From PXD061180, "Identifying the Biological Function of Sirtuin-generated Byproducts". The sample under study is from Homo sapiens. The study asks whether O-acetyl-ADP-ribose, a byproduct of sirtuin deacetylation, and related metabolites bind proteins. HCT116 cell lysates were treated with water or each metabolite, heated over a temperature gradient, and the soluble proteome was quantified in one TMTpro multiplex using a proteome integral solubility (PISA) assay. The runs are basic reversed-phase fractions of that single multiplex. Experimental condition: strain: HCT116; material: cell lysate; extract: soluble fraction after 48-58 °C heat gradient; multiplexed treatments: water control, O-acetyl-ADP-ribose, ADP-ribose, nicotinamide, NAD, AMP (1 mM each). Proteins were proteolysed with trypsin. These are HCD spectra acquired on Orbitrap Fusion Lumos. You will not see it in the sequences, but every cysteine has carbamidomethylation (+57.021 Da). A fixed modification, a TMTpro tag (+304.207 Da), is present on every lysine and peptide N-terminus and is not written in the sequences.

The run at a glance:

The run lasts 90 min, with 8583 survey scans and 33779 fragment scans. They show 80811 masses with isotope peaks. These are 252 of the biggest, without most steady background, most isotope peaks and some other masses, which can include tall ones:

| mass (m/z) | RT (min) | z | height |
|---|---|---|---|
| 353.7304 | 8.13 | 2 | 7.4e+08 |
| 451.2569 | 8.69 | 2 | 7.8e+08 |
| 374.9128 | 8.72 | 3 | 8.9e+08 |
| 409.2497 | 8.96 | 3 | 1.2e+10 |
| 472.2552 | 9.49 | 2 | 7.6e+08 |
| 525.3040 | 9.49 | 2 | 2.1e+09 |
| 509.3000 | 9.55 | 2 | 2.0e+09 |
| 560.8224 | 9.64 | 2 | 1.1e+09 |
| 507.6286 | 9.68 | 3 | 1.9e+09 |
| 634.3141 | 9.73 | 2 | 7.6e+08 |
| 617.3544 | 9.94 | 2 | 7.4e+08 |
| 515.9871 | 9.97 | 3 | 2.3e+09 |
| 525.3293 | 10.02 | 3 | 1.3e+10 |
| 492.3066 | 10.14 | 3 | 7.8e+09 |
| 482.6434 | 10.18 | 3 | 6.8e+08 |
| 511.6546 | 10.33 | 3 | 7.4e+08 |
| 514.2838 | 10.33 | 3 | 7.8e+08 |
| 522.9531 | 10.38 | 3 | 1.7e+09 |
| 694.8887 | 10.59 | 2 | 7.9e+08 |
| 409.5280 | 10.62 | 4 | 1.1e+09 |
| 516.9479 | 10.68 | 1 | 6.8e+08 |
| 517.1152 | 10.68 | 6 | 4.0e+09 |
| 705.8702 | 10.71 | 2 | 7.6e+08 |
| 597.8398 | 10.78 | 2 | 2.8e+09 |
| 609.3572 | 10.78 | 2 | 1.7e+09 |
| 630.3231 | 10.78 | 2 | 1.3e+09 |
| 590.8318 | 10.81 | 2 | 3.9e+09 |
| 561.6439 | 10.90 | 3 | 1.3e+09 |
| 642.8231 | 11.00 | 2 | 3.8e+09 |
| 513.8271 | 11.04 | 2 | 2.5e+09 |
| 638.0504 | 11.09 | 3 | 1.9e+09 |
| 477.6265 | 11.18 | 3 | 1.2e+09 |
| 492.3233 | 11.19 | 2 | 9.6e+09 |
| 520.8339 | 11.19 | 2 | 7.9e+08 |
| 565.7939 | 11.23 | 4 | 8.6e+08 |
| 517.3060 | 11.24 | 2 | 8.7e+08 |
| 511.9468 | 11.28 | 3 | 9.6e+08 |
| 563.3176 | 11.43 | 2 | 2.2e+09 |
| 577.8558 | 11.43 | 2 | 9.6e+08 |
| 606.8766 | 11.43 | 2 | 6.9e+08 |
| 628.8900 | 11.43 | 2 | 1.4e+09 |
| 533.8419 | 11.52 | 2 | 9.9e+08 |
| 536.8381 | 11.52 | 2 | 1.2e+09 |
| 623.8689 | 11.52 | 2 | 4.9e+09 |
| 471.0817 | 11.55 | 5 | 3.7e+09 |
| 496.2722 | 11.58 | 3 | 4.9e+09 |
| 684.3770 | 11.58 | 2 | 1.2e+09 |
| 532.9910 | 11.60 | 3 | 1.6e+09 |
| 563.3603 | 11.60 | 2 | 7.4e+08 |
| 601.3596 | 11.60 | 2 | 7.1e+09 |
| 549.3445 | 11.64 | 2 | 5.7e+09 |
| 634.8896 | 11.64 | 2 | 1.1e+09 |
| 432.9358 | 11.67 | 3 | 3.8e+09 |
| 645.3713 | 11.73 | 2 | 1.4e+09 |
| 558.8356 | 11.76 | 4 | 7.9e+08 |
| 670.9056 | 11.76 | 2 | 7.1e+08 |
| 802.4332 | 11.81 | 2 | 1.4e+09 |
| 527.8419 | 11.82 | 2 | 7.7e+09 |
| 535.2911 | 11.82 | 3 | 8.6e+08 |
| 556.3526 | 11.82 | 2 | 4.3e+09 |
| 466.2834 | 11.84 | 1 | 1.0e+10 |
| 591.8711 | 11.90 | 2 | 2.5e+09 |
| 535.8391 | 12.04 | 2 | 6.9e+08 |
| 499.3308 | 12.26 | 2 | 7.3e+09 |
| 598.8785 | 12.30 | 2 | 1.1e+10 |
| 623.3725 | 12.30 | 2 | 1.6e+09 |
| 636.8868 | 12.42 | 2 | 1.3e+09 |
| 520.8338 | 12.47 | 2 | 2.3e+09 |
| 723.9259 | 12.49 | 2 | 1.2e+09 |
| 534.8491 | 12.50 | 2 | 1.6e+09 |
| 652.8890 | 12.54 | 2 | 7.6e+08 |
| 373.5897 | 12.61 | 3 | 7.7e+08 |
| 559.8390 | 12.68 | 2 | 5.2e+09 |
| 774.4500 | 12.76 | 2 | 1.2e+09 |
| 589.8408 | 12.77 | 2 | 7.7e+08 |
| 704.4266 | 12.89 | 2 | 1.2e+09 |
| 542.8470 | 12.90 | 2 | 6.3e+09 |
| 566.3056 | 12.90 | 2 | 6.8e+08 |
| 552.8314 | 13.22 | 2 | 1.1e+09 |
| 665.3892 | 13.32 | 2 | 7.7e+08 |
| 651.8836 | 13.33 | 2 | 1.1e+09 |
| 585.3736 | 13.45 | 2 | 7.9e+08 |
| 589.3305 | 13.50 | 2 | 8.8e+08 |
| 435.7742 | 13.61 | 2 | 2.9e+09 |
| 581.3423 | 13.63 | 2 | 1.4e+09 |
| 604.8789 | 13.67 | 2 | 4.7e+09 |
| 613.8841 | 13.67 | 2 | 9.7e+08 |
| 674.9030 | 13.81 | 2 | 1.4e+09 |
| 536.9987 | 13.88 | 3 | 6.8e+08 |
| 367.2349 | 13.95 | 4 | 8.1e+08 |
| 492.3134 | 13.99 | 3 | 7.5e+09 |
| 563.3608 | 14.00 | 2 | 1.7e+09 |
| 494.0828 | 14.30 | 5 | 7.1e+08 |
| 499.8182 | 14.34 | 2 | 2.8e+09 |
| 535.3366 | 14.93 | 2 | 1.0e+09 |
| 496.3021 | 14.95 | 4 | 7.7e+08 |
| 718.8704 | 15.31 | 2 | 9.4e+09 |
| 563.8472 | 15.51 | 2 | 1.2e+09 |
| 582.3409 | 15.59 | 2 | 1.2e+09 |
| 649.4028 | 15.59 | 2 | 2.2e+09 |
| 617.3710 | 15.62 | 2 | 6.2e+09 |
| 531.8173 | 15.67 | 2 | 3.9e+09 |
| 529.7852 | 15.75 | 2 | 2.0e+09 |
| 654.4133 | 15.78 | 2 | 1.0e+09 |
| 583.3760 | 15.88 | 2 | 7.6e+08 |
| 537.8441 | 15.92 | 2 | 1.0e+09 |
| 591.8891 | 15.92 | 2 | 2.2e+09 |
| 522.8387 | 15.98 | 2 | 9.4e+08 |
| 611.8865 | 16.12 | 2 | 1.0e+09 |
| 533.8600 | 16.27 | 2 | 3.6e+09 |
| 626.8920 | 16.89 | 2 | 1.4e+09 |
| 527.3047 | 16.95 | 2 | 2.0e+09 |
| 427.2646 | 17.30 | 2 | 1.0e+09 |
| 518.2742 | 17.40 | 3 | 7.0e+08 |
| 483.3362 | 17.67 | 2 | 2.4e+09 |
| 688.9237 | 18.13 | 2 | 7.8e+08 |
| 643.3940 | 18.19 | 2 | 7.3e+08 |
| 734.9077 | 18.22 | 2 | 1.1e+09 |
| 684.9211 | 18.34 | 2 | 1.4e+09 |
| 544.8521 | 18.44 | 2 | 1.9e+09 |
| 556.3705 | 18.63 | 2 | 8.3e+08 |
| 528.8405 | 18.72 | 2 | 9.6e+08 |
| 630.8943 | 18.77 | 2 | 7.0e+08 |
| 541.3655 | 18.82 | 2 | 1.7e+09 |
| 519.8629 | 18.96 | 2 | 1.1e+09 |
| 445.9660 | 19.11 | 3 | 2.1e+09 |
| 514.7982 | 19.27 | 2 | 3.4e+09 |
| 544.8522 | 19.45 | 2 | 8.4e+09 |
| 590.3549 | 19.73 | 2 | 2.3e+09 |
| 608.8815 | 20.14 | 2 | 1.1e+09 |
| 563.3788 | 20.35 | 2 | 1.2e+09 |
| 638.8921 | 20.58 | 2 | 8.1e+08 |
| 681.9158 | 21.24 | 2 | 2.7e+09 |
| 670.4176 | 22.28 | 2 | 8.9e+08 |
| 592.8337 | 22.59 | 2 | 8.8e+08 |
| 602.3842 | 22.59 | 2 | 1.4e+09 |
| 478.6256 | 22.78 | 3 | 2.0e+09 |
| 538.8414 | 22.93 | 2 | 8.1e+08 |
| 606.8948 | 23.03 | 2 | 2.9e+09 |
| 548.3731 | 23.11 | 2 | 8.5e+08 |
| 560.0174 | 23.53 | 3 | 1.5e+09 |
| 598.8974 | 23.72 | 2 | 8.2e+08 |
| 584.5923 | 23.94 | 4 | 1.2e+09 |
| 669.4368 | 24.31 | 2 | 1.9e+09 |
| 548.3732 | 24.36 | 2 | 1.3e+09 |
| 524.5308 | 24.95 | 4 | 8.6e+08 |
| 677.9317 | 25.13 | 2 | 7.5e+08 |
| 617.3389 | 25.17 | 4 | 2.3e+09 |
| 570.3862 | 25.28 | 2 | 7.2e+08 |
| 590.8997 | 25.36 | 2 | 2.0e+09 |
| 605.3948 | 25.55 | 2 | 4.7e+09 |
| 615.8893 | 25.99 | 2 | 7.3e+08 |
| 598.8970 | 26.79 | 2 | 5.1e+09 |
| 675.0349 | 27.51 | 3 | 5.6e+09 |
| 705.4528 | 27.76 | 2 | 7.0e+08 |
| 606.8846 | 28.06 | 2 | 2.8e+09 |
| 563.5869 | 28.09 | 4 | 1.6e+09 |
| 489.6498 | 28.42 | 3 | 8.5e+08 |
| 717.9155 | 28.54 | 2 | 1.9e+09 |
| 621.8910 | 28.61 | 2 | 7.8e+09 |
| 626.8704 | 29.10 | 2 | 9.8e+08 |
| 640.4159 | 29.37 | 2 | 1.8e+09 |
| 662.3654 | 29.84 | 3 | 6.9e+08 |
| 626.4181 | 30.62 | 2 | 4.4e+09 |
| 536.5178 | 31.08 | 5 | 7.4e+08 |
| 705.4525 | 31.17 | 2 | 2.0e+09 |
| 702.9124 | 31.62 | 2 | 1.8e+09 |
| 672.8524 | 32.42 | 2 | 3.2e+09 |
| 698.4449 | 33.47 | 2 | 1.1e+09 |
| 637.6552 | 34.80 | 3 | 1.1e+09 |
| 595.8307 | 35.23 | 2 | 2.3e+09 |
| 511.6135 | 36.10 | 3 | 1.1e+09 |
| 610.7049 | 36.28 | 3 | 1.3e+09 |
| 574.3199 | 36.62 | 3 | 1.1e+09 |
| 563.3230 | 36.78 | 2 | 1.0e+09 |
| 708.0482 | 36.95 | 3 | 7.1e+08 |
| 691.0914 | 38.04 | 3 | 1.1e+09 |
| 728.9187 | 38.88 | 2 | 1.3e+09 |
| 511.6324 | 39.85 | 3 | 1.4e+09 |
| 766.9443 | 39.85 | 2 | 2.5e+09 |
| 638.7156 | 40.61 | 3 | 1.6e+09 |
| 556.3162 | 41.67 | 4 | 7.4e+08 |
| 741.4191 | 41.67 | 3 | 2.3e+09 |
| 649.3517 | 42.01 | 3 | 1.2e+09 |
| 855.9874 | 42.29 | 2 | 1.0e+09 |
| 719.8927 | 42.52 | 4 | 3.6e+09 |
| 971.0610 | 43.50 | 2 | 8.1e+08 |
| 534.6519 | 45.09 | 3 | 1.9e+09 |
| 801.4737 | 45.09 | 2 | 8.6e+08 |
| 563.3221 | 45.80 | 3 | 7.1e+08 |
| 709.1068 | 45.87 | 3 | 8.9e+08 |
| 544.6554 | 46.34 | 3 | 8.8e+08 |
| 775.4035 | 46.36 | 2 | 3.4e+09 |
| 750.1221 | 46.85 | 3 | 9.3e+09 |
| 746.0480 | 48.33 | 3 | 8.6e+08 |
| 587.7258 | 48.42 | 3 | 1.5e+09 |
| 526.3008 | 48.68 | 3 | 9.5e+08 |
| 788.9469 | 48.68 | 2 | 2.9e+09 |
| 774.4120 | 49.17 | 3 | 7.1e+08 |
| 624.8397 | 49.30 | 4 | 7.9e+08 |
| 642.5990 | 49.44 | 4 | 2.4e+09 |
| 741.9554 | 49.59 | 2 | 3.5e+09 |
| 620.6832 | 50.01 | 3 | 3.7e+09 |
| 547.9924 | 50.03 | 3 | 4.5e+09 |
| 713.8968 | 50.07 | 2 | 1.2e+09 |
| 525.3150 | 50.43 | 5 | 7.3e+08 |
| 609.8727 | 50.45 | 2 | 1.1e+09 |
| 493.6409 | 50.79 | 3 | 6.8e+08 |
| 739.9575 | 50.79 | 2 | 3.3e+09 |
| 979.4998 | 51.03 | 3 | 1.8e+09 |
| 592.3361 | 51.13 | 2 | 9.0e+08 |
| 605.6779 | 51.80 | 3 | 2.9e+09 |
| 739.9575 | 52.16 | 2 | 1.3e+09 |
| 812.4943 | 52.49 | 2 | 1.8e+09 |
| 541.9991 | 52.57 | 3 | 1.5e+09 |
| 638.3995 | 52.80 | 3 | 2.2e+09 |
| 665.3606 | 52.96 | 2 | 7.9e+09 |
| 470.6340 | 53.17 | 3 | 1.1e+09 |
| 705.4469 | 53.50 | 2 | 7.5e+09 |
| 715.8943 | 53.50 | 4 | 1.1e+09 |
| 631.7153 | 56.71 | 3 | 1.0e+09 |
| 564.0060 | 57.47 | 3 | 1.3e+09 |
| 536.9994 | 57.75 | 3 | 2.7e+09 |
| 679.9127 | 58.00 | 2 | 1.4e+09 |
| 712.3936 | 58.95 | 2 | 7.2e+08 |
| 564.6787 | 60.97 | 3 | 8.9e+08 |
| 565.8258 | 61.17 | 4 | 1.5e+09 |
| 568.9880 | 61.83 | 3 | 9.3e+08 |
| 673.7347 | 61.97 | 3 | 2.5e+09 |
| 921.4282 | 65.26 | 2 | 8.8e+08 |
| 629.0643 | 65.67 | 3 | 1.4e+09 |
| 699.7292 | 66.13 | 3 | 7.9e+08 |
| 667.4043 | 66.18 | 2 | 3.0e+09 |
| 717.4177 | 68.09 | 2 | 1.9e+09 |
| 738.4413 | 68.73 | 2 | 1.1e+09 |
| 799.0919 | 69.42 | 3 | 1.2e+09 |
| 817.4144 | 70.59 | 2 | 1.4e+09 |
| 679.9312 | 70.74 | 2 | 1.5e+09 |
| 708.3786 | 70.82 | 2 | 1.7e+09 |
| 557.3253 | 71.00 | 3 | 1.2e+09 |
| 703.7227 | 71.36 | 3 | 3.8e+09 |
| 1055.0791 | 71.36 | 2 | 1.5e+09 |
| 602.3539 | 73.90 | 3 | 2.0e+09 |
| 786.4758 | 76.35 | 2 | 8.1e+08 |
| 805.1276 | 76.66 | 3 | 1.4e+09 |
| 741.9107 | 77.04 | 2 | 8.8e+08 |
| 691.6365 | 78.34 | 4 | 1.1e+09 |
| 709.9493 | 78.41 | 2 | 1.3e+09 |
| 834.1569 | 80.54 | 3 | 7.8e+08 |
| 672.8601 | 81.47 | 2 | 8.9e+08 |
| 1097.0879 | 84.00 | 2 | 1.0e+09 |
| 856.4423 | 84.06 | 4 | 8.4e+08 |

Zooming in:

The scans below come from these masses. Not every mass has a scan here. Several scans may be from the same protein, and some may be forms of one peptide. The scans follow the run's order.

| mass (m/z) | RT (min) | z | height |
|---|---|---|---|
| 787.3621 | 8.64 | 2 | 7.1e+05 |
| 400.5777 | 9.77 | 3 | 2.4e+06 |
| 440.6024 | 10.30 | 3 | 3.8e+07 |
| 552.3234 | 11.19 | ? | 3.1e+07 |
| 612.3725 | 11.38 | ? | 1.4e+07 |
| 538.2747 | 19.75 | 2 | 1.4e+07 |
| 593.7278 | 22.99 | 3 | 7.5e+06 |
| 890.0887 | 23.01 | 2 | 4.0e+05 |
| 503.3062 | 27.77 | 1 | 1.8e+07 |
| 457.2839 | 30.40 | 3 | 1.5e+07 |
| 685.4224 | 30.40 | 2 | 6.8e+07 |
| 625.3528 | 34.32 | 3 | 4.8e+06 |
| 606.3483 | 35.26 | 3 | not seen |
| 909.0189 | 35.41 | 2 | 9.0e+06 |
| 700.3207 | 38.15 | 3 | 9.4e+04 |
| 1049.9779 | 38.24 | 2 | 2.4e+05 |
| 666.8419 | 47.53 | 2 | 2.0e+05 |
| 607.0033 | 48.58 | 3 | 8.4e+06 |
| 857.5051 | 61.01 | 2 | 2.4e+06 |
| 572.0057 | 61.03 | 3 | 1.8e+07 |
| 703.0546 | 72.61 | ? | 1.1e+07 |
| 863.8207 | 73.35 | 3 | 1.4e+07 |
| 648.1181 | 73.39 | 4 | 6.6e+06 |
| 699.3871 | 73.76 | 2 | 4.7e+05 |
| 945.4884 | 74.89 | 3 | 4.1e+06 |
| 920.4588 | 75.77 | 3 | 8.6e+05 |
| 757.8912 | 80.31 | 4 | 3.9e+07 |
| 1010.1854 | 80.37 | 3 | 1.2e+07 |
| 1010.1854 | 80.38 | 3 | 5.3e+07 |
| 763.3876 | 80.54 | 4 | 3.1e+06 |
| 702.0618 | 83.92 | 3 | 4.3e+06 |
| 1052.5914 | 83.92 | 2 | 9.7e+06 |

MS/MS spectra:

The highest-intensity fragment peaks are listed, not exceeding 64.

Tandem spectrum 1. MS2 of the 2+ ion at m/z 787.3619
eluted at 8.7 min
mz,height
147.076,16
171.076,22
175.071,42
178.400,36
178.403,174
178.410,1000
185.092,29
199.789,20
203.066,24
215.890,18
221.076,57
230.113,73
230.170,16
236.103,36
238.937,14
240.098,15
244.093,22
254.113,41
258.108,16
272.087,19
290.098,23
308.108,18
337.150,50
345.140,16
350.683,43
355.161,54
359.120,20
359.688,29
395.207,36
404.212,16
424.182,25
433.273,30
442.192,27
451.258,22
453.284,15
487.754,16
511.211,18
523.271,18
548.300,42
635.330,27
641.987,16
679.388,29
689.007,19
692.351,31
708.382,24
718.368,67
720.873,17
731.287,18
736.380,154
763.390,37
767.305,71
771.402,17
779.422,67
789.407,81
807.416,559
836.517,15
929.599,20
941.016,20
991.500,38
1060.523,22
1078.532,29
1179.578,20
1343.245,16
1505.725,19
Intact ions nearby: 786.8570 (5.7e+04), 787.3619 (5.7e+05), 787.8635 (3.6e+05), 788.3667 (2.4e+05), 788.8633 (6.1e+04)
Rank 1: QDSTAPSSTSSSD, very strong
Protein: Na(+)/H(+) exchange regulatory cofactor NHE-RF1 (NHERF1, O14745)
Marked peaks:
221.076  y2
308.108  y3
767.305  y8
433.273  b1
548.300  b2
635.330  b3
736.380  b4
807.416  b5
991.500  b7
1078.532  b8
1179.578  b9
203.066  y2-H2O
290.098  y3-H2O
718.368  b4-H2O
789.407  b5-H2O
1060.523  b8-H2O
708.382  a4
779.422  a5

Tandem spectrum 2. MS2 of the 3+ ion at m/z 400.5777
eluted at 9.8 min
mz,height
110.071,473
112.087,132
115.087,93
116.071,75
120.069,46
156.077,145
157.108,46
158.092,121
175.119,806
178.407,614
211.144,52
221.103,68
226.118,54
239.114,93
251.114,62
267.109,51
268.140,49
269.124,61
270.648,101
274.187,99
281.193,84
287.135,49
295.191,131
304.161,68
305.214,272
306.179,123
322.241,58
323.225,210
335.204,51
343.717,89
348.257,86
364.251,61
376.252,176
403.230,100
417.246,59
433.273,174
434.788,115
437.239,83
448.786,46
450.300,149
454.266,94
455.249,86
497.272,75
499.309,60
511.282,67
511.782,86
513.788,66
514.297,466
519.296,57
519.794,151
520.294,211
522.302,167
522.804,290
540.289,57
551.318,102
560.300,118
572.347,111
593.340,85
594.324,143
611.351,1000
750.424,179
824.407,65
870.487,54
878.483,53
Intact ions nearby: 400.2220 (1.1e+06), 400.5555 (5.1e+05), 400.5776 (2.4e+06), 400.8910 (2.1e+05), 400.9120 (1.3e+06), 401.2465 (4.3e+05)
Rank 1: QRPPLER, very strong
Protein: RNA-binding protein FXR2 (FXR2, P51116)
Marked peaks:
175.119  y1
304.161  y2
417.246  y3
514.297  y4
611.351  y5
306.179  y5 2+
433.273  b1
295.191  b2 2+
343.717  b3 2+
448.786  b5 2+
157.108  y1-H2O
158.092  y1-NH3
287.135  y2-NH3
497.272  y4-NH3
593.340  y5-H2O
594.324  y5-NH3
750.424  y6-NH3
572.347  b2-NH3
335.204  b3-NH3 2+
211.144  int. PL
437.239  int. PPLE
112.087  imm R-NH3
305.214  cleaved tag

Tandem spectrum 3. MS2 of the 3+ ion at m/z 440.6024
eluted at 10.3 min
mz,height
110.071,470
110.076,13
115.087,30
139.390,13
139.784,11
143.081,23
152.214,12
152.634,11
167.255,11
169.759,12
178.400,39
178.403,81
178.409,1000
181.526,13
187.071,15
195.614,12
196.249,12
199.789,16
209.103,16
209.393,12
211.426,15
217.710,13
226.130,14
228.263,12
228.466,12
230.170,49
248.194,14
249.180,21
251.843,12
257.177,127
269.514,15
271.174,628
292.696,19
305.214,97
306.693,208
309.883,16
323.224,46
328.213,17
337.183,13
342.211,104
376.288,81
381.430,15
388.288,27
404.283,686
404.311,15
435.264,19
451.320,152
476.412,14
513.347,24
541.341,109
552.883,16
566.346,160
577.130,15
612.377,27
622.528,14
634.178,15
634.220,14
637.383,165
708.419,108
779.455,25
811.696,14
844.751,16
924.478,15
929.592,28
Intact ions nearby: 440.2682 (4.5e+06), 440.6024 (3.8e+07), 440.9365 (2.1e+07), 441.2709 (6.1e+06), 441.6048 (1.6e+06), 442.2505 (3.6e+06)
Rank 1: VHAAADK, very strong
Protein: Cyclin-T1 (CCNT1, O60563)
Marked peaks:
451.320  y1
566.346  y2
637.383  y3
708.419  y4
779.455  y5
404.283  b1
541.341  b2
271.174  b2 2+
612.377  b3
306.693  b3 2+
342.211  b4 2+
376.288  a1
513.347  a2
115.087  int. AA-CO
143.081  int. AA
187.071  int. AD
209.103  int. HA
110.071  imm H
305.214  cleaved tag

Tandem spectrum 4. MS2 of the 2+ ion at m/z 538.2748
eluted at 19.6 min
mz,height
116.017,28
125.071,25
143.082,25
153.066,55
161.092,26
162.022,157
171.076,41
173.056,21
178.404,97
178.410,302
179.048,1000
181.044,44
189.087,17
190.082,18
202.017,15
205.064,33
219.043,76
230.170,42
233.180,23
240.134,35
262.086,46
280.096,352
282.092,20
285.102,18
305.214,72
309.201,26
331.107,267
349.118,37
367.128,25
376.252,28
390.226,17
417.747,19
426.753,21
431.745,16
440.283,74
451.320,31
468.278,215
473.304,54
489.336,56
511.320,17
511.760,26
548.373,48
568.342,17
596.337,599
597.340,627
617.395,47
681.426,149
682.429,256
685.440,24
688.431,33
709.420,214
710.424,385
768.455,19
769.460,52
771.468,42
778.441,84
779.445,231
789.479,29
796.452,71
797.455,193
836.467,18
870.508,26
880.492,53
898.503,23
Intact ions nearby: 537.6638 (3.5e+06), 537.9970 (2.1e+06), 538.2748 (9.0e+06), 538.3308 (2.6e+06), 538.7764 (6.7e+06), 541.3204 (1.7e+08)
Rank 1: YAGLSTC, strong
Protein: Serine--tRNA ligase, cytoplasmic (SARS1, P49591)
Marked peaks:
179.048  y1
280.096  y2
367.128  y3
468.278  b1
596.337  b3
709.420  b4
796.452  b5
262.086  y2-H2O
349.118  y3-H2O
778.441  b5-H2O
440.283  a1
511.320  a2
568.342  a3
681.426  a4
768.455  a5
161.092  int. ST-CO
171.076  int. ST-H2O
189.087  int. ST
305.214  cleaved tag

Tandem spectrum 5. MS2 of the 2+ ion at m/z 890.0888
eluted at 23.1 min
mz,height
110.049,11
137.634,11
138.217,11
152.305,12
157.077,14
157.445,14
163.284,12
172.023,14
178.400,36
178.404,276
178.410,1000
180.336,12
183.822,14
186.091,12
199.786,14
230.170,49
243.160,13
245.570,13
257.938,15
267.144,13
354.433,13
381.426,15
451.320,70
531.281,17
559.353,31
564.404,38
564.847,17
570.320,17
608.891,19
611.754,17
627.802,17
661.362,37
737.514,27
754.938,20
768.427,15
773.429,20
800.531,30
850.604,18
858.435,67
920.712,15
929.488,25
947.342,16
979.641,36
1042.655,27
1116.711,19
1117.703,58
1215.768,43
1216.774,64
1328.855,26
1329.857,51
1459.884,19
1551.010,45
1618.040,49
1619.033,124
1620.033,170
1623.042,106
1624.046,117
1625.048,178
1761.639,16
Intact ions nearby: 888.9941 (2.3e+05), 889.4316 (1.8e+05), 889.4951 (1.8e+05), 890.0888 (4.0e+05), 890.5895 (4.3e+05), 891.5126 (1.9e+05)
Rank 1: KLEHVIK, strong
Protein: Cyclin-T1 (CCNT1, O60563) (or a close relative)
Marked peaks:
451.320  y1
564.404  y2
800.531  y4
1042.655  y6
737.514  b1
850.604  b2
979.641  b3
1116.711  b4
1215.768  b5
1328.855  b6
1216.774  b5 isotope

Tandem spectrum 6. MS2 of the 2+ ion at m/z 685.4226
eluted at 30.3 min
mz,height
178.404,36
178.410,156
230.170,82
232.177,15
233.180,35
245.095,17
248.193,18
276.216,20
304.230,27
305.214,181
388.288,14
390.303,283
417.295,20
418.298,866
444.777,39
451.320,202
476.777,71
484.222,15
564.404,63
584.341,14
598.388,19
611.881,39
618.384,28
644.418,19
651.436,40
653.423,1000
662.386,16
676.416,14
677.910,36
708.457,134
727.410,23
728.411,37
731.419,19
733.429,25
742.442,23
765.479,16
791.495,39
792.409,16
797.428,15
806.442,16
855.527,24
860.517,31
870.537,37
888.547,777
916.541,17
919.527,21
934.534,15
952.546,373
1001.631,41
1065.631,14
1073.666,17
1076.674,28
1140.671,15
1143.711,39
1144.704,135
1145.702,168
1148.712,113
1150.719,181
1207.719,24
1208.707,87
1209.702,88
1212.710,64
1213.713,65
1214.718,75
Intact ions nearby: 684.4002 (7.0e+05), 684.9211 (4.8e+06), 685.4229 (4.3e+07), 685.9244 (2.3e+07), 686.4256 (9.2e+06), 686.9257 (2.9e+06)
Rank 1: LPM(ox)GSIK, very strong
Protein: Ubiquitin domain-containing protein UBFD1 (UBFD1, O14562)
Marked peaks:
451.320  y1
564.404  y2
651.436  y3
708.457  y4
952.546  y6
476.777  y6 2+
418.298  b1
662.386  b3
806.442  b5
919.527  b6
791.495  y5-CH4SO
888.547  y6-CH4SO
934.534  y6-H2O
444.777  y6-CH4SO 2+
598.388  b3-CH4SO
742.442  b5-CH4SO
855.527  b6-CH4SO
390.303  a1
653.423  prec-CH4SO 2+
676.416  prec-H2O 2+
305.214  cleaved tag

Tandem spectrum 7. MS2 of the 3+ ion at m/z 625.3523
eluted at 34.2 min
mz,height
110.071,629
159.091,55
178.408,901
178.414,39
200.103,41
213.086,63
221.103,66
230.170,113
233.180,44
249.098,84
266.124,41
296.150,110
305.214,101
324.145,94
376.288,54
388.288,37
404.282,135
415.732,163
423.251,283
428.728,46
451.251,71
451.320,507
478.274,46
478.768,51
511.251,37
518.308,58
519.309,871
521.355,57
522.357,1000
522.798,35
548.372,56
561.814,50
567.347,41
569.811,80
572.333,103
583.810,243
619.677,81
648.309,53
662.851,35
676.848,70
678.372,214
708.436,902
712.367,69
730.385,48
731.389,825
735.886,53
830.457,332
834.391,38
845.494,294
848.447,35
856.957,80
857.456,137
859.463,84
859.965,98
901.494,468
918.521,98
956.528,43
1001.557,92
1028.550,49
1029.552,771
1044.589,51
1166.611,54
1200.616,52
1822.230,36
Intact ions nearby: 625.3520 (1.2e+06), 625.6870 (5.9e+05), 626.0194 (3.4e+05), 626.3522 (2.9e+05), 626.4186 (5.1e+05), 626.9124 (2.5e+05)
Rank 1: VDPDVAQHWAK, very strong
Protein: NF-kappa-B inhibitor-interacting Ras-like protein 2 (NKIRAS2, Q9NYR9)
Marked peaks:
451.320  y1
522.357  y2
708.436  y3
845.494  y4
423.251  y4 2+
1044.589  y6
522.798  y6 2+
572.333  y7 2+
678.372  y9 2+
735.886  y10 2+
404.282  b1
519.309  b2
731.389  b4
830.457  b5
901.494  b6
1029.552  b7
1166.611  b8
583.810  b8 2+
676.848  b9 2+
712.367  b10 2+
956.528  y5-NH3
478.768  y5-NH3 2+
376.288  a1
1001.557  a7
619.677  prec-NH3 3+
200.103  int. AQ
213.086  int. DP
266.124  int. QH
296.150  int. HW-CO
324.145  int. HW
511.251  int. PDVAQ
648.309  int. PDVAQH
110.071  imm H
159.091  imm W
305.214  cleaved tag

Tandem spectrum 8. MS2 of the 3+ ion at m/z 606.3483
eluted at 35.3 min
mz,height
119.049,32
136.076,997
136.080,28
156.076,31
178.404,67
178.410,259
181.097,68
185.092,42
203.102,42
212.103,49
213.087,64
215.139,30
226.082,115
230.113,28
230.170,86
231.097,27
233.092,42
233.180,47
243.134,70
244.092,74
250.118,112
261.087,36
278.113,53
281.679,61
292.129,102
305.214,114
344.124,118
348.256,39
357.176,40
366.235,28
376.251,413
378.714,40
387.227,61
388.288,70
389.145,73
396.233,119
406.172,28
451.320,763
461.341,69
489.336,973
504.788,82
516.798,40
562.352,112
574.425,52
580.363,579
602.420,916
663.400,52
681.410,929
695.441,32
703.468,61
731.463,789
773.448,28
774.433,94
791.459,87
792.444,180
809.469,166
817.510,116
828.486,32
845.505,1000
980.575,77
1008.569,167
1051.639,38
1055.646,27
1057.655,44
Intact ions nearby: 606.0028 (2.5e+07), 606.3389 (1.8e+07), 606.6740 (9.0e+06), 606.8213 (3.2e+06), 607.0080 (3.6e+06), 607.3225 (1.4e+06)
Rank 1: AILENYQTEK, very strong
Protein: Serine--tRNA ligase, cytoplasmic (SARS1, P49591)
Marked peaks:
451.320  y1
580.363  y2
681.410  y3
809.469  y4
376.251  b1
489.336  b2
602.420  b3
731.463  b4
845.505  b5
1008.569  b6
562.352  y2-H2O
281.679  y2-H2O 2+
663.400  y3-H2O
791.459  y4-H2O
792.444  y4-NH3
396.233  y4-H2O 2+
828.486  b5-NH3
348.256  a1
461.341  a2
574.425  a3
703.468  a4
817.510  a5
980.575  a6
203.102  int. TE-CO
212.103  int. QT-H2O
213.087  int. TE-H2O
215.139  int. LE-CO
226.082  int. EN-H2O
230.113  int. QT
231.097  int. TE
243.134  int. LE
244.092  int. EN
250.118  int. NY-CO
278.113  int. NY
292.129  int. YQ
357.176  int. LEN
406.172  int. NYQ
136.076  imm Y
305.214  cleaved tag

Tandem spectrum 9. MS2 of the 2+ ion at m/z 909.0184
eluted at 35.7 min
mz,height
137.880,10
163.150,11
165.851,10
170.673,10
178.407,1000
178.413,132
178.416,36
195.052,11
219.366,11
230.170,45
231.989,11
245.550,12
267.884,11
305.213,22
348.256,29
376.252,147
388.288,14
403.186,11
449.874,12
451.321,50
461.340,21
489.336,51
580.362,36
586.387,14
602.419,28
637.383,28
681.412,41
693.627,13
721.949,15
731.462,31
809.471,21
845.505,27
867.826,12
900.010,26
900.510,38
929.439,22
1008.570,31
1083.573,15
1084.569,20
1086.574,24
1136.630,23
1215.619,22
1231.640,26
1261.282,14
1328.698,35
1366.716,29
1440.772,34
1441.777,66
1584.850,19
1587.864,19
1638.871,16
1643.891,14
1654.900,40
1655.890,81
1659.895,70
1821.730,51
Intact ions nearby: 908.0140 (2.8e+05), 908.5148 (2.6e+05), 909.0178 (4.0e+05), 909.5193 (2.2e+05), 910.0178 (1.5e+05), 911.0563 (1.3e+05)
Same neutral mass as scan 8, in a different charge state and at about the same time. Shared peaks include scan 8's b3, b4, b5, b6, y1, y2, y3 and y4.
Rank 1: AILENYQTEK, very strong
Protein: Serine--tRNA ligase, cytoplasmic (SARS1, P49591)
Marked peaks:
451.321  y1
580.362  y2
681.412  y3
809.471  y4
1086.574  y6
1215.619  y7
1328.698  y8
1441.777  y9
376.252  b1
489.336  b2
602.419  b3
731.462  b4
845.505  b5
1008.570  b6
1136.630  b7
1366.716  b9
348.256  a1
461.340  a2
900.010  prec-H2O 2+
900.510  prec-NH3 2+
305.213  cleaved tag

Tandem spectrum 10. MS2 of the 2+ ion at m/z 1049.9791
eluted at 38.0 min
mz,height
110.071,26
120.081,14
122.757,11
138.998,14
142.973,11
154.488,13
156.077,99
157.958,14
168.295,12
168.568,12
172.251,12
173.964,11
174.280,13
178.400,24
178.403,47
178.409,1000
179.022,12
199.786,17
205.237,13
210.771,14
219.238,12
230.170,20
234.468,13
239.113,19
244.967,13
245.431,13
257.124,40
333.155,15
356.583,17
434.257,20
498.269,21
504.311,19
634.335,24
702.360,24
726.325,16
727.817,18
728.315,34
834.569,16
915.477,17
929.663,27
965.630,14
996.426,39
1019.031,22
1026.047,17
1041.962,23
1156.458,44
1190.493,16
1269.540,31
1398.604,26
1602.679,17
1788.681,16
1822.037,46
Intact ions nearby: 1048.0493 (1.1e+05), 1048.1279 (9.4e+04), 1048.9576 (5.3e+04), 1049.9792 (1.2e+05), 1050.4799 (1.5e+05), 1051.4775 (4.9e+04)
Rank 1: EAESCDCLQGFQLTH, very strong
Protein: Tubulin beta-4B chain (TUBB4B, P68371) (or a close relative)
Marked peaks:
156.077  y1
257.124  y2
498.269  y4
702.360  y6
434.257  b1
634.335  b3
996.426  b6
1156.458  b7
1269.540  b8
239.113  y2-H2O
110.071  imm H
120.081  imm F

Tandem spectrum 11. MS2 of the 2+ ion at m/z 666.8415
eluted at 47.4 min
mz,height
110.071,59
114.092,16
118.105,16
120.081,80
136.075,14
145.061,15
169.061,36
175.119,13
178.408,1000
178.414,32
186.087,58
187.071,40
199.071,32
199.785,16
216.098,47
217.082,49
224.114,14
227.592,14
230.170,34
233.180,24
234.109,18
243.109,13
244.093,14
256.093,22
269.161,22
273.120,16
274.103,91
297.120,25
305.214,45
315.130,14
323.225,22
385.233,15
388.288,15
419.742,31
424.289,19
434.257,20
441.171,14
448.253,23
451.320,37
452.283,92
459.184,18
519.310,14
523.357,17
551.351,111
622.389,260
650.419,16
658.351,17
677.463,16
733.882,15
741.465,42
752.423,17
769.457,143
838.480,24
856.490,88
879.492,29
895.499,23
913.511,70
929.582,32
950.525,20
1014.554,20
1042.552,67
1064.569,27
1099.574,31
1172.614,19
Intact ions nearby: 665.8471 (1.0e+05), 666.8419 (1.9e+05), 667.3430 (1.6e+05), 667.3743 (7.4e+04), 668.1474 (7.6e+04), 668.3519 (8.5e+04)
Rank 1: FVAFSGEGQS, very strong
Protein: Ubiquitin recognition factor in ER-associated degradation protein 1 (UFD1, Q92890)
Marked peaks:
234.109  y2
452.283  b1
551.351  b2
622.389  b3
769.457  b4
856.490  b5
913.511  b6
1042.552  b7
1099.574  b8
216.098  y2-H2O
217.082  y2-NH3
273.120  y3-H2O
274.103  y3-NH3
459.184  y5-H2O
838.480  b5-H2O
895.499  b6-H2O
424.289  a1
523.357  a2
741.465  a4
1014.554  a7
244.093  int. GEG
297.120  int. EGQ-H2O
315.130  int. EGQ
120.081  imm F
305.214  cleaved tag

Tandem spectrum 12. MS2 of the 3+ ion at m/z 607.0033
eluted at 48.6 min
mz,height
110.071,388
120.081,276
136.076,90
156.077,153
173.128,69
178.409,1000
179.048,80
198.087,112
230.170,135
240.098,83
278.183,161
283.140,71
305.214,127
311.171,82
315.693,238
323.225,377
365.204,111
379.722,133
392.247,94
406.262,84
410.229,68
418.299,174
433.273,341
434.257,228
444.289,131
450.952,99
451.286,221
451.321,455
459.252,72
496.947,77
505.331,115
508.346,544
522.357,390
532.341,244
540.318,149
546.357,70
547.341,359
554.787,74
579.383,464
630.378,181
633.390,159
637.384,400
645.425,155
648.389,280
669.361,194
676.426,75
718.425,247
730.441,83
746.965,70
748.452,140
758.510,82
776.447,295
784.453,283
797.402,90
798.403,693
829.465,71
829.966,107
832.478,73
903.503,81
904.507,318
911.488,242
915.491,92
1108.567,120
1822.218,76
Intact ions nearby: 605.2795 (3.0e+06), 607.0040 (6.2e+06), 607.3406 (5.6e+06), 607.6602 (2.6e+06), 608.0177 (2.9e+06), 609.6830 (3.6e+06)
Rank 1: ELTQQMFDAK, very strong
Protein: Tubulin beta-4B chain (TUBB4B, P68371) (or a close relative)
Marked peaks:
451.321  y1
522.357  y2
637.384  y3
784.453  y4
915.491  y5
434.257  b1
547.341  b2
648.389  b3
776.447  b4
904.507  b5
505.331  y2-NH3
630.378  b3-H2O
406.262  a1
748.452  a4
120.081  imm F
305.214  cleaved tag

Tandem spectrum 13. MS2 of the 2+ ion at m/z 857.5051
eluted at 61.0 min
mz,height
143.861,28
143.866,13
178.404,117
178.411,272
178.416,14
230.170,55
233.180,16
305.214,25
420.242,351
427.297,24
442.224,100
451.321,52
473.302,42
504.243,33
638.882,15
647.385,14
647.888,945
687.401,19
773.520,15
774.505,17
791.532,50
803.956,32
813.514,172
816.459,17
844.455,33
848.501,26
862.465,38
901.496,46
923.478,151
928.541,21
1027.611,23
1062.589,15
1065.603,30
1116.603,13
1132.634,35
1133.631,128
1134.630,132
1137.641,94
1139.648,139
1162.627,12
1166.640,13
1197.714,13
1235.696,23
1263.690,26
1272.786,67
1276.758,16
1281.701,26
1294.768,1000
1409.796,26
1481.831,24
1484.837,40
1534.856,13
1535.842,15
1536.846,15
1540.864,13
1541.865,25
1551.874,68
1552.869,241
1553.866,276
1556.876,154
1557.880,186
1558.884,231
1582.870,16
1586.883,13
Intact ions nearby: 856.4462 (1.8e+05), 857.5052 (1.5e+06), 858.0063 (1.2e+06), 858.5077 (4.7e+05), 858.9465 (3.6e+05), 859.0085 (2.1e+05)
Rank 1: DPGLVDQLVK plus a sodium ion in place of a proton (+21.982 Da), site not determined, strong
Protein: Serine--tRNA ligase, cytoplasmic (SARS1, P49591)
Marked peaks:
451.321  y1
791.532  y4
928.541  y5
1027.611  y6
1197.714  y8
1294.768  y9
647.888  y9 2+
420.242  b1
687.401  b4
923.478  b6
1263.690  b9
773.520  y4-H2O
774.505  y4-NH3
1276.758  y9-H2O
638.882  y9-H2O 2+
1235.696  a9
848.501  prec-H2O 2+
504.243  int. PGLVD(na)
305.214  cleaved tag

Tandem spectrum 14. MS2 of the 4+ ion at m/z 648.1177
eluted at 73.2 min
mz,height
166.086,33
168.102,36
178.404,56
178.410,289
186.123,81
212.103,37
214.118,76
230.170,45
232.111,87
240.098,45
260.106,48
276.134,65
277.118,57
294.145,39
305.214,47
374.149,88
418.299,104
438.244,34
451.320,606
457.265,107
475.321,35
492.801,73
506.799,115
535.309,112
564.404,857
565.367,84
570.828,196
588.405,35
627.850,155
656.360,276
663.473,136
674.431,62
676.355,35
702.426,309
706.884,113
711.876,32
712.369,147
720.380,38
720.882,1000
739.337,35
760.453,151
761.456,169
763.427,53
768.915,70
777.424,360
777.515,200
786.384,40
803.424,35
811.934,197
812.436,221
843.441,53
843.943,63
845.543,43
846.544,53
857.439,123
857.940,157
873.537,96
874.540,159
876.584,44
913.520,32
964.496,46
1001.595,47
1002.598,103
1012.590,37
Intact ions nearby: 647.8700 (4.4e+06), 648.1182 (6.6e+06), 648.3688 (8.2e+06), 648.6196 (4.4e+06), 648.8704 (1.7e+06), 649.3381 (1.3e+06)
Rank 1: IFHPNVGANGEICVNVLK, very strong
Protein: Ubiquitin-conjugating enzyme E2 S (UBE2S, Q16763)
Marked peaks:
451.320  y1
564.404  y2
663.473  y3
777.515  y4
876.584  y5
418.299  b1
565.367  b2
702.426  b3
913.520  b5
457.265  b5 2+
1012.590  b6
506.799  b6 2+
535.309  b7 2+
570.828  b8 2+
627.850  b9 2+
656.360  b10 2+
720.882  b11 2+
777.424  b12 2+
857.439  b13 2+
711.876  b11-H2O 2+
712.369  b11-NH3 2+
768.915  b12-NH3 2+
674.431  a3
186.123  int. NV-CO
212.103  int. PN
214.118  int. NV
232.111  int. CV-CO
260.106  int. CV
374.149  int. CVN
305.214  cleaved tag
857.940  b13 2+ isotope

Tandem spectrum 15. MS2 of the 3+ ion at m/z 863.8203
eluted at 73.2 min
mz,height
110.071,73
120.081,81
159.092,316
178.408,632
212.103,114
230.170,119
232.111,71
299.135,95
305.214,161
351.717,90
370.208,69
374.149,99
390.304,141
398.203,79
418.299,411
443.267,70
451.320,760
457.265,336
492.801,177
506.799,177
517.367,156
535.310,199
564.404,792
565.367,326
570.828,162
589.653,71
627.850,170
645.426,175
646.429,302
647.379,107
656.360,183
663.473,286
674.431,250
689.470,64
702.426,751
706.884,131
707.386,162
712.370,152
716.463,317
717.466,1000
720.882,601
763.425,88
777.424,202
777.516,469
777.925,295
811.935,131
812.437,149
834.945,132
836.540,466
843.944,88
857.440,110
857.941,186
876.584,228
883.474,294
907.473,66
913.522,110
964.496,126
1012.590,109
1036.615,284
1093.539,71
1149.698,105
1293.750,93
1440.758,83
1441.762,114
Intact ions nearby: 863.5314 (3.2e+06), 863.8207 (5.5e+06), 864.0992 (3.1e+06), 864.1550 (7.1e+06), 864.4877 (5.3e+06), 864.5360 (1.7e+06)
The same neutral mass as scan 14, in a different charge state and at about the same time. Recurring here: scan 14's b11 2+, b12 2+, b13 2+, y1, y2, y3, y4 and y5.
Rank 1: IFHPNVGANGEICVNVLK, very strong
Protein: Ubiquitin-conjugating enzyme E2 S (UBE2S, Q16763)
Marked peaks:
451.320  y1
564.404  y2
663.473  y3
777.516  y4
876.584  y5
1036.615  y6
1149.698  y7
418.299  b1
565.367  b2
702.426  b3
351.717  b3 2+
913.522  b5
457.265  b5 2+
1012.590  b6
506.799  b6 2+
535.310  b7 2+
570.828  b8 2+
627.850  b9 2+
656.360  b10 2+
1440.758  b11
720.882  b11 2+
777.424  b12 2+
857.440  b13 2+
712.370  b11-NH3 2+
390.304  a1
674.431  a3
212.103  int. PN
374.149  int. CVN
110.071  imm H
120.081  imm F
305.214  cleaved tag
777.925  b12 2+ isotope
857.941  b13 2+ isotope
1441.762  b11 isotope

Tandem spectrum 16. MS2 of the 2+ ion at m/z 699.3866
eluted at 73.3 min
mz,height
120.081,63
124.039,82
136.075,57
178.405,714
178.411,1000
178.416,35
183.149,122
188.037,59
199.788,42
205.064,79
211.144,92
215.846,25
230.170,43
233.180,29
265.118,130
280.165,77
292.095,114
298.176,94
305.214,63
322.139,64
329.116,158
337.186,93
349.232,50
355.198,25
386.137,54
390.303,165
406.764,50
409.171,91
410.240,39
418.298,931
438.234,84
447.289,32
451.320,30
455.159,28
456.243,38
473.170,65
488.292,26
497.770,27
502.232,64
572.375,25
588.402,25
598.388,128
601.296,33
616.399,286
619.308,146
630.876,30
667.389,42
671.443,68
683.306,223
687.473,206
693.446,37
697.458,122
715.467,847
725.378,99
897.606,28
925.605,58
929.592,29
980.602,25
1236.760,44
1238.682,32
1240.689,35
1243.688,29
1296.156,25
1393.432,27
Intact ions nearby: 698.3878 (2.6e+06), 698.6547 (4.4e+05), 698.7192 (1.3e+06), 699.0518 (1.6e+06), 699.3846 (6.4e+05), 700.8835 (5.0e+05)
Rank 1: LPTVPLSGM(ox)Y, very strong
Protein: Ubiquitin domain-containing protein UBFD1 (UBFD1, O14562)
Marked peaks:
329.116  y2
386.137  y3
473.170  y4
683.306  y6
418.298  b1
616.399  b3
715.467  b4
925.605  b6
265.118  y2-CH4SO
322.139  y3-CH4SO
409.171  y4-CH4SO
455.159  y4-H2O
619.308  y6-CH4SO
598.388  b3-H2O
697.458  b4-H2O
390.303  a1
588.402  a3
687.473  a4
897.606  a6
667.389  prec-CH4SO 2+
183.149  int. PL-CO
205.064  int. GM(ox)
211.144  int. PL
280.165  int. PTV-H2O
292.095  int. SGM(ox)
298.176  int. PTV
355.198  int. PLSG
502.232  int. PLSGM(ox)
136.075  imm Y
305.214  cleaved tag

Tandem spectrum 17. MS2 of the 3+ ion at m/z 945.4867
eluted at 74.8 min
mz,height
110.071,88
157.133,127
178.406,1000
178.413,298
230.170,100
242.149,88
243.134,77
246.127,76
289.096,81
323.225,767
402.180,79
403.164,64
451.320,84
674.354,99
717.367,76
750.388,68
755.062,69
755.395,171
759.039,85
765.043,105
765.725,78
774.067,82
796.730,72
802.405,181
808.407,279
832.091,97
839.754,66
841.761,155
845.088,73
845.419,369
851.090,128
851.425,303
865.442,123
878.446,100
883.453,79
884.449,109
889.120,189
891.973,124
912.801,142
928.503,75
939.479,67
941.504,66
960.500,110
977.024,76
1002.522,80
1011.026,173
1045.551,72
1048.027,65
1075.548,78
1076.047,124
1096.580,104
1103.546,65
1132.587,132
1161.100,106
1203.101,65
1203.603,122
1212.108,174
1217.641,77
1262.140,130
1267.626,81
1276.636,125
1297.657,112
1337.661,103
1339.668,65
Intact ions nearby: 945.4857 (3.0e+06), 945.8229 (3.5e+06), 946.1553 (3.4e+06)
Rank 1: none found

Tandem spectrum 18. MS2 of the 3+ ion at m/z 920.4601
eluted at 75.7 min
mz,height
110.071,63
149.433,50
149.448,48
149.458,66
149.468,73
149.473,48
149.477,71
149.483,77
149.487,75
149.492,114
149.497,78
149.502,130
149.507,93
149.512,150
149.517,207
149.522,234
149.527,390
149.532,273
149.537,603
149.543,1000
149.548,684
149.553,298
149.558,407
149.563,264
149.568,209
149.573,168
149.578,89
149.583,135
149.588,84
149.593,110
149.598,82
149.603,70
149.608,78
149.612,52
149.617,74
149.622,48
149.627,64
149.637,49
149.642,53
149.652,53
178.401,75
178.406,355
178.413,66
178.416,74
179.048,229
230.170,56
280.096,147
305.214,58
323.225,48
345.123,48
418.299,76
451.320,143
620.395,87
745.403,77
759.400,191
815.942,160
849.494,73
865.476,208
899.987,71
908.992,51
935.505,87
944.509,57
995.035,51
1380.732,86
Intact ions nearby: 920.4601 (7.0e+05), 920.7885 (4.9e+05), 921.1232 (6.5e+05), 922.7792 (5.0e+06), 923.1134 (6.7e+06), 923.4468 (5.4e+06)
Rank 1: LTTPTYGDLNHLVSATM(ox)SGVTTC, very strong
Protein: Tubulin beta-4B chain (TUBB4B, P68371) (or a close relative)
Marked peaks:
179.048  y1
280.096  y2
418.299  b1
620.395  b3
1380.732  b10
759.400  b11 2+
815.942  b12 2+
865.476  b13 2+
908.992  b14 2+
944.509  b15 2+
995.035  b16 2+
899.987  b14-H2O 2+
935.505  b15-H2O 2+
110.071  imm H
305.214  cleaved tag

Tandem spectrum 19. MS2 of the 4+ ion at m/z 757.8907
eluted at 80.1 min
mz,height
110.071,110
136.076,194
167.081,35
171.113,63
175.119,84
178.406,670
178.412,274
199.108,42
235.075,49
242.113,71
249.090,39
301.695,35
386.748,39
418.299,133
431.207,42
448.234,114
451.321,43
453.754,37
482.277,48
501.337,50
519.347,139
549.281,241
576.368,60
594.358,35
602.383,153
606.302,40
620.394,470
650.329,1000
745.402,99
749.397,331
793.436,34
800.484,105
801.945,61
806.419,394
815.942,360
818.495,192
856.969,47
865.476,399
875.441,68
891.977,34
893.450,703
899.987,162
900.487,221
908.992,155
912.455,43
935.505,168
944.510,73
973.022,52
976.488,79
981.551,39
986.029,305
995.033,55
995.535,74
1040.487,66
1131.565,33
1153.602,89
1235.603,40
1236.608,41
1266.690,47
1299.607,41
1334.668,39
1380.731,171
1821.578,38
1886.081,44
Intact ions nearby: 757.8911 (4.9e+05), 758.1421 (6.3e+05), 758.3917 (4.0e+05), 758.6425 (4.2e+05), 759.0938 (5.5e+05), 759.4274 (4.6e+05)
Against scan 18, this peptide measures about 269.18 Da heavier. The peaks in common include scan 18's b1, b3, b10, b12 2+, b13 2+, b14 2+, b15 2+ and b16 2+. Shifted by that mass: scan 18's y1 to 448.234 (y3 here), y2 to 549.281 (y4 here).
Rank 1: LTTPTYGDLNHLVSATM(ox)SGVTTCLR, very strong
Protein: Tubulin beta-4B chain (TUBB4B, P68371) (or a close relative)
Marked peaks:
175.119  y1
448.234  y3
549.281  y4
650.329  y5
749.397  y6
806.419  y7
893.450  y8
1040.487  y9
1299.607  y12
418.299  b1
519.347  b2
620.394  b3
818.495  b5
981.551  b6
1153.602  b8
1266.690  b9
1380.731  b10
815.942  b12 2+
865.476  b13 2+
908.992  b14 2+
944.510  b15 2+
995.033  b16 2+
431.207  y3-NH3
875.441  y8-H2O
976.488  y9-CH4SO
1235.603  y12-CH4SO
1334.668  y13-CH4SO
501.337  b2-H2O
602.383  b3-H2O
800.484  b5-H2O
856.969  b13-NH3 2+
899.987  b14-H2O 2+
935.505  b15-H2O 2+
986.029  b16-H2O 2+
1131.565  b19-H2O 2+
171.113  int. TP-CO
199.108  int. TP
235.075  int. M(ox)S
249.090  int. TM(ox)
110.071  imm H
136.076  imm Y
900.487  b14-H2O 2+ isotope
995.535  b16 2+ isotope
1236.608  y12-CH4SO isotope

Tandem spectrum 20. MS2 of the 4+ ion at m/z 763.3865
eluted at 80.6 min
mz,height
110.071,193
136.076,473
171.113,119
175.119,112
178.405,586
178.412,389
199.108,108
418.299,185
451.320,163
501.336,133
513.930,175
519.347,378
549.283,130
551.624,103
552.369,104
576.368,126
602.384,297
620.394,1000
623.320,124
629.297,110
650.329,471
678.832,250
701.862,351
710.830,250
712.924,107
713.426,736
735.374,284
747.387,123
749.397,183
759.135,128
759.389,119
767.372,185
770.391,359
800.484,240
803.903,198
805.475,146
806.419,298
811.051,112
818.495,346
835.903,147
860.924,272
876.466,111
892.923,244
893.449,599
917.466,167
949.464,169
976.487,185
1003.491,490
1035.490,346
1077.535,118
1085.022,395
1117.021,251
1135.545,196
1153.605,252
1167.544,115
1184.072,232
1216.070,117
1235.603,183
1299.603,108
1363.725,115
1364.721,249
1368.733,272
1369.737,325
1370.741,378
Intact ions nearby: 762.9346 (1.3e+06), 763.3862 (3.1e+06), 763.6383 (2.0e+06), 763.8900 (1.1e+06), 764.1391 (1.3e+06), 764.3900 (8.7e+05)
Rank 1: no confident match

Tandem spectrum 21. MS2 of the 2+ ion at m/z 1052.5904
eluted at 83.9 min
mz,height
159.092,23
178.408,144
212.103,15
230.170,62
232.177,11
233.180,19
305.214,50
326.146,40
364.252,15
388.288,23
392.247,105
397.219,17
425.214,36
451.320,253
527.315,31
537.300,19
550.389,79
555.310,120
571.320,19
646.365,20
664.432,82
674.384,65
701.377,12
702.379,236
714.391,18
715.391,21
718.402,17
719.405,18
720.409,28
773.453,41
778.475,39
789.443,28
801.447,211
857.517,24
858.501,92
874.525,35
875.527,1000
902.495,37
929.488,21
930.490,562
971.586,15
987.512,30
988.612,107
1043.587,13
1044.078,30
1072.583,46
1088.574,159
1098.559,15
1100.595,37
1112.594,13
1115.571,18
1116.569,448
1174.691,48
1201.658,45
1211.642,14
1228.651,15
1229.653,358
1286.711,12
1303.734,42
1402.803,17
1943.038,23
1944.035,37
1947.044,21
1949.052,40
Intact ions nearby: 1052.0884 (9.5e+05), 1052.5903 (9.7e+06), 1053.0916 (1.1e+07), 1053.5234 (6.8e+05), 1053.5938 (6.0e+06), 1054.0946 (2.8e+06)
Rank 1: SYFVEWIPNNVK, very strong
Protein: Tubulin beta-4B chain (TUBB4B, P68371) (or a close relative)
Marked peaks:
451.320  y1
550.389  y2
664.432  y3
778.475  y4
875.527  y5
988.612  y6
1174.691  y7
1303.734  y8
1402.803  y9
392.247  b1
555.310  b2
702.379  b3
801.447  b4
930.490  b5
1116.569  b6
1229.653  b7
858.501  y5-NH3
971.586  y6-NH3
1286.711  y8-NH3
537.300  b2-H2O
1098.559  b6-H2O
1211.642  b7-H2O
364.252  a1
527.315  a2
674.384  a3
773.453  a4
902.495  a5
1088.574  a6
1201.658  a7
1043.587  prec-H2O 2+
1044.078  prec-NH3 2+
212.103  int. PN
326.146  int. PNN
425.214  int. PNNV
159.092  imm W
305.214  cleaved tag

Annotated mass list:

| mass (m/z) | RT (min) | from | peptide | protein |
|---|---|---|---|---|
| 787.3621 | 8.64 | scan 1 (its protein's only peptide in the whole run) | QDSTAPSSTSSSD | NHERF1 (rests on one peptide) |
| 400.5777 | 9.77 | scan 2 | QRPPLER | FXR2 |
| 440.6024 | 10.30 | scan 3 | VHAAADK | CCNT1 |
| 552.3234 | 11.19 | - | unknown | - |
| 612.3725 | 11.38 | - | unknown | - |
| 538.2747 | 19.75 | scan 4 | YAGLSTC | SARS1 |
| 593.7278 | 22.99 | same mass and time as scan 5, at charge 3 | KLEHVIK | CCNT1 (or a close relative) |
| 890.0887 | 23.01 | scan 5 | KLEHVIK | CCNT1 (or a close relative) |
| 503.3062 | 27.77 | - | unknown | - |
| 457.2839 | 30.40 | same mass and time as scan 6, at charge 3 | LPM(ox)GSIK | UBFD1 |
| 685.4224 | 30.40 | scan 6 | LPM(ox)GSIK | UBFD1 |
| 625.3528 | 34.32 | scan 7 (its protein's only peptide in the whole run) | VDPDVAQHWAK | NKIRAS2 (rests on one peptide) |
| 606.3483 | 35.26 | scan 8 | AILENYQTEK | SARS1 |
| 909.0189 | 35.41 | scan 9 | AILENYQTEK | SARS1 |
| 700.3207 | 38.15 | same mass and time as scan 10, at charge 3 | EAESCDCLQGFQLTH | TUBB4B (or a close relative) |
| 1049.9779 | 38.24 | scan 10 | EAESCDCLQGFQLTH | TUBB4B (or a close relative) |
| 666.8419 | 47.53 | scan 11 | FVAFSGEGQS | UFD1 |
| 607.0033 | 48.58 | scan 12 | ELTQQMFDAK | TUBB4B (or a close relative) |
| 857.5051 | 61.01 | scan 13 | DPGLVDQLVK + a sodium ion in place of a proton (+21.982 Da) (site open) | SARS1 |
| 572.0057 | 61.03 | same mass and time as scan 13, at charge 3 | DPGLVDQLVK and a sodium ion in place of a proton (+21.982 Da), position not fixed by the fragments | SARS1 |
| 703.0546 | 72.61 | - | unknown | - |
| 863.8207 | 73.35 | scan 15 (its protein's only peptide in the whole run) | IFHPNVGANGEICVNVLK | UBE2S (rests on one peptide) |
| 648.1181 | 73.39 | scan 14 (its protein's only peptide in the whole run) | IFHPNVGANGEICVNVLK | UBE2S (rests on one peptide) |
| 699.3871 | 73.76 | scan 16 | LPTVPLSGM(ox)Y | UBFD1 |
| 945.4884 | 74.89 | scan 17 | unknown | - |
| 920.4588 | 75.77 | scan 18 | LTTPTYGDLNHLVSATM(ox)SGVTTC | TUBB4B (or a close relative) |
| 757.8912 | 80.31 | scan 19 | LTTPTYGDLNHLVSATM(ox)SGVTTCLR | TUBB4B (or a close relative) |
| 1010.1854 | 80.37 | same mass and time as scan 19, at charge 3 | LTTPTYGDLNHLVSATM(ox)SGVTTCLR | TUBB4B (or a close relative) |
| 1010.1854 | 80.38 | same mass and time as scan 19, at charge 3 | LTTPTYGDLNHLVSATM(ox)SGVTTCLR | TUBB4B (or a close relative) |
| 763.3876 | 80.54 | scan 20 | unknown | - |
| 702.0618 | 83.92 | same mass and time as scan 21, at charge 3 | SYFVEWIPNNVK | TUBB4B (or a close relative) |
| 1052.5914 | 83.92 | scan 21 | SYFVEWIPNNVK | TUBB4B (or a close relative) |

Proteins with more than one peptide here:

- Scans 3 and 5: 2 peptides of Cyclin-T1 (CCNT1, O60563). These scans cover residues 100-106 and 486-492 of its 726 residues. 1 of the peptides could also come from a close relative.
- Scans 4, 8, 9 and 13: 3 peptides of Serine--tRNA ligase, cytoplasmic (SARS1, P49591). These scans cover residues 29-38, 294-300 and 439-448 of its 514 residues.
- Scans 6 and 16: 2 peptides of Ubiquitin domain-containing protein UBFD1 (UBFD1, O14562). These scans cover residues 213-222 and 251-257 of its 309 residues.
- Scans 10, 12, 18, 19 and 21: 5 peptides of Tubulin beta-4B chain (TUBB4B, P68371). These scans cover residues 123-137, 217-241, 288-297 and 339-350 of its 445 residues. Each could also come from a close relative.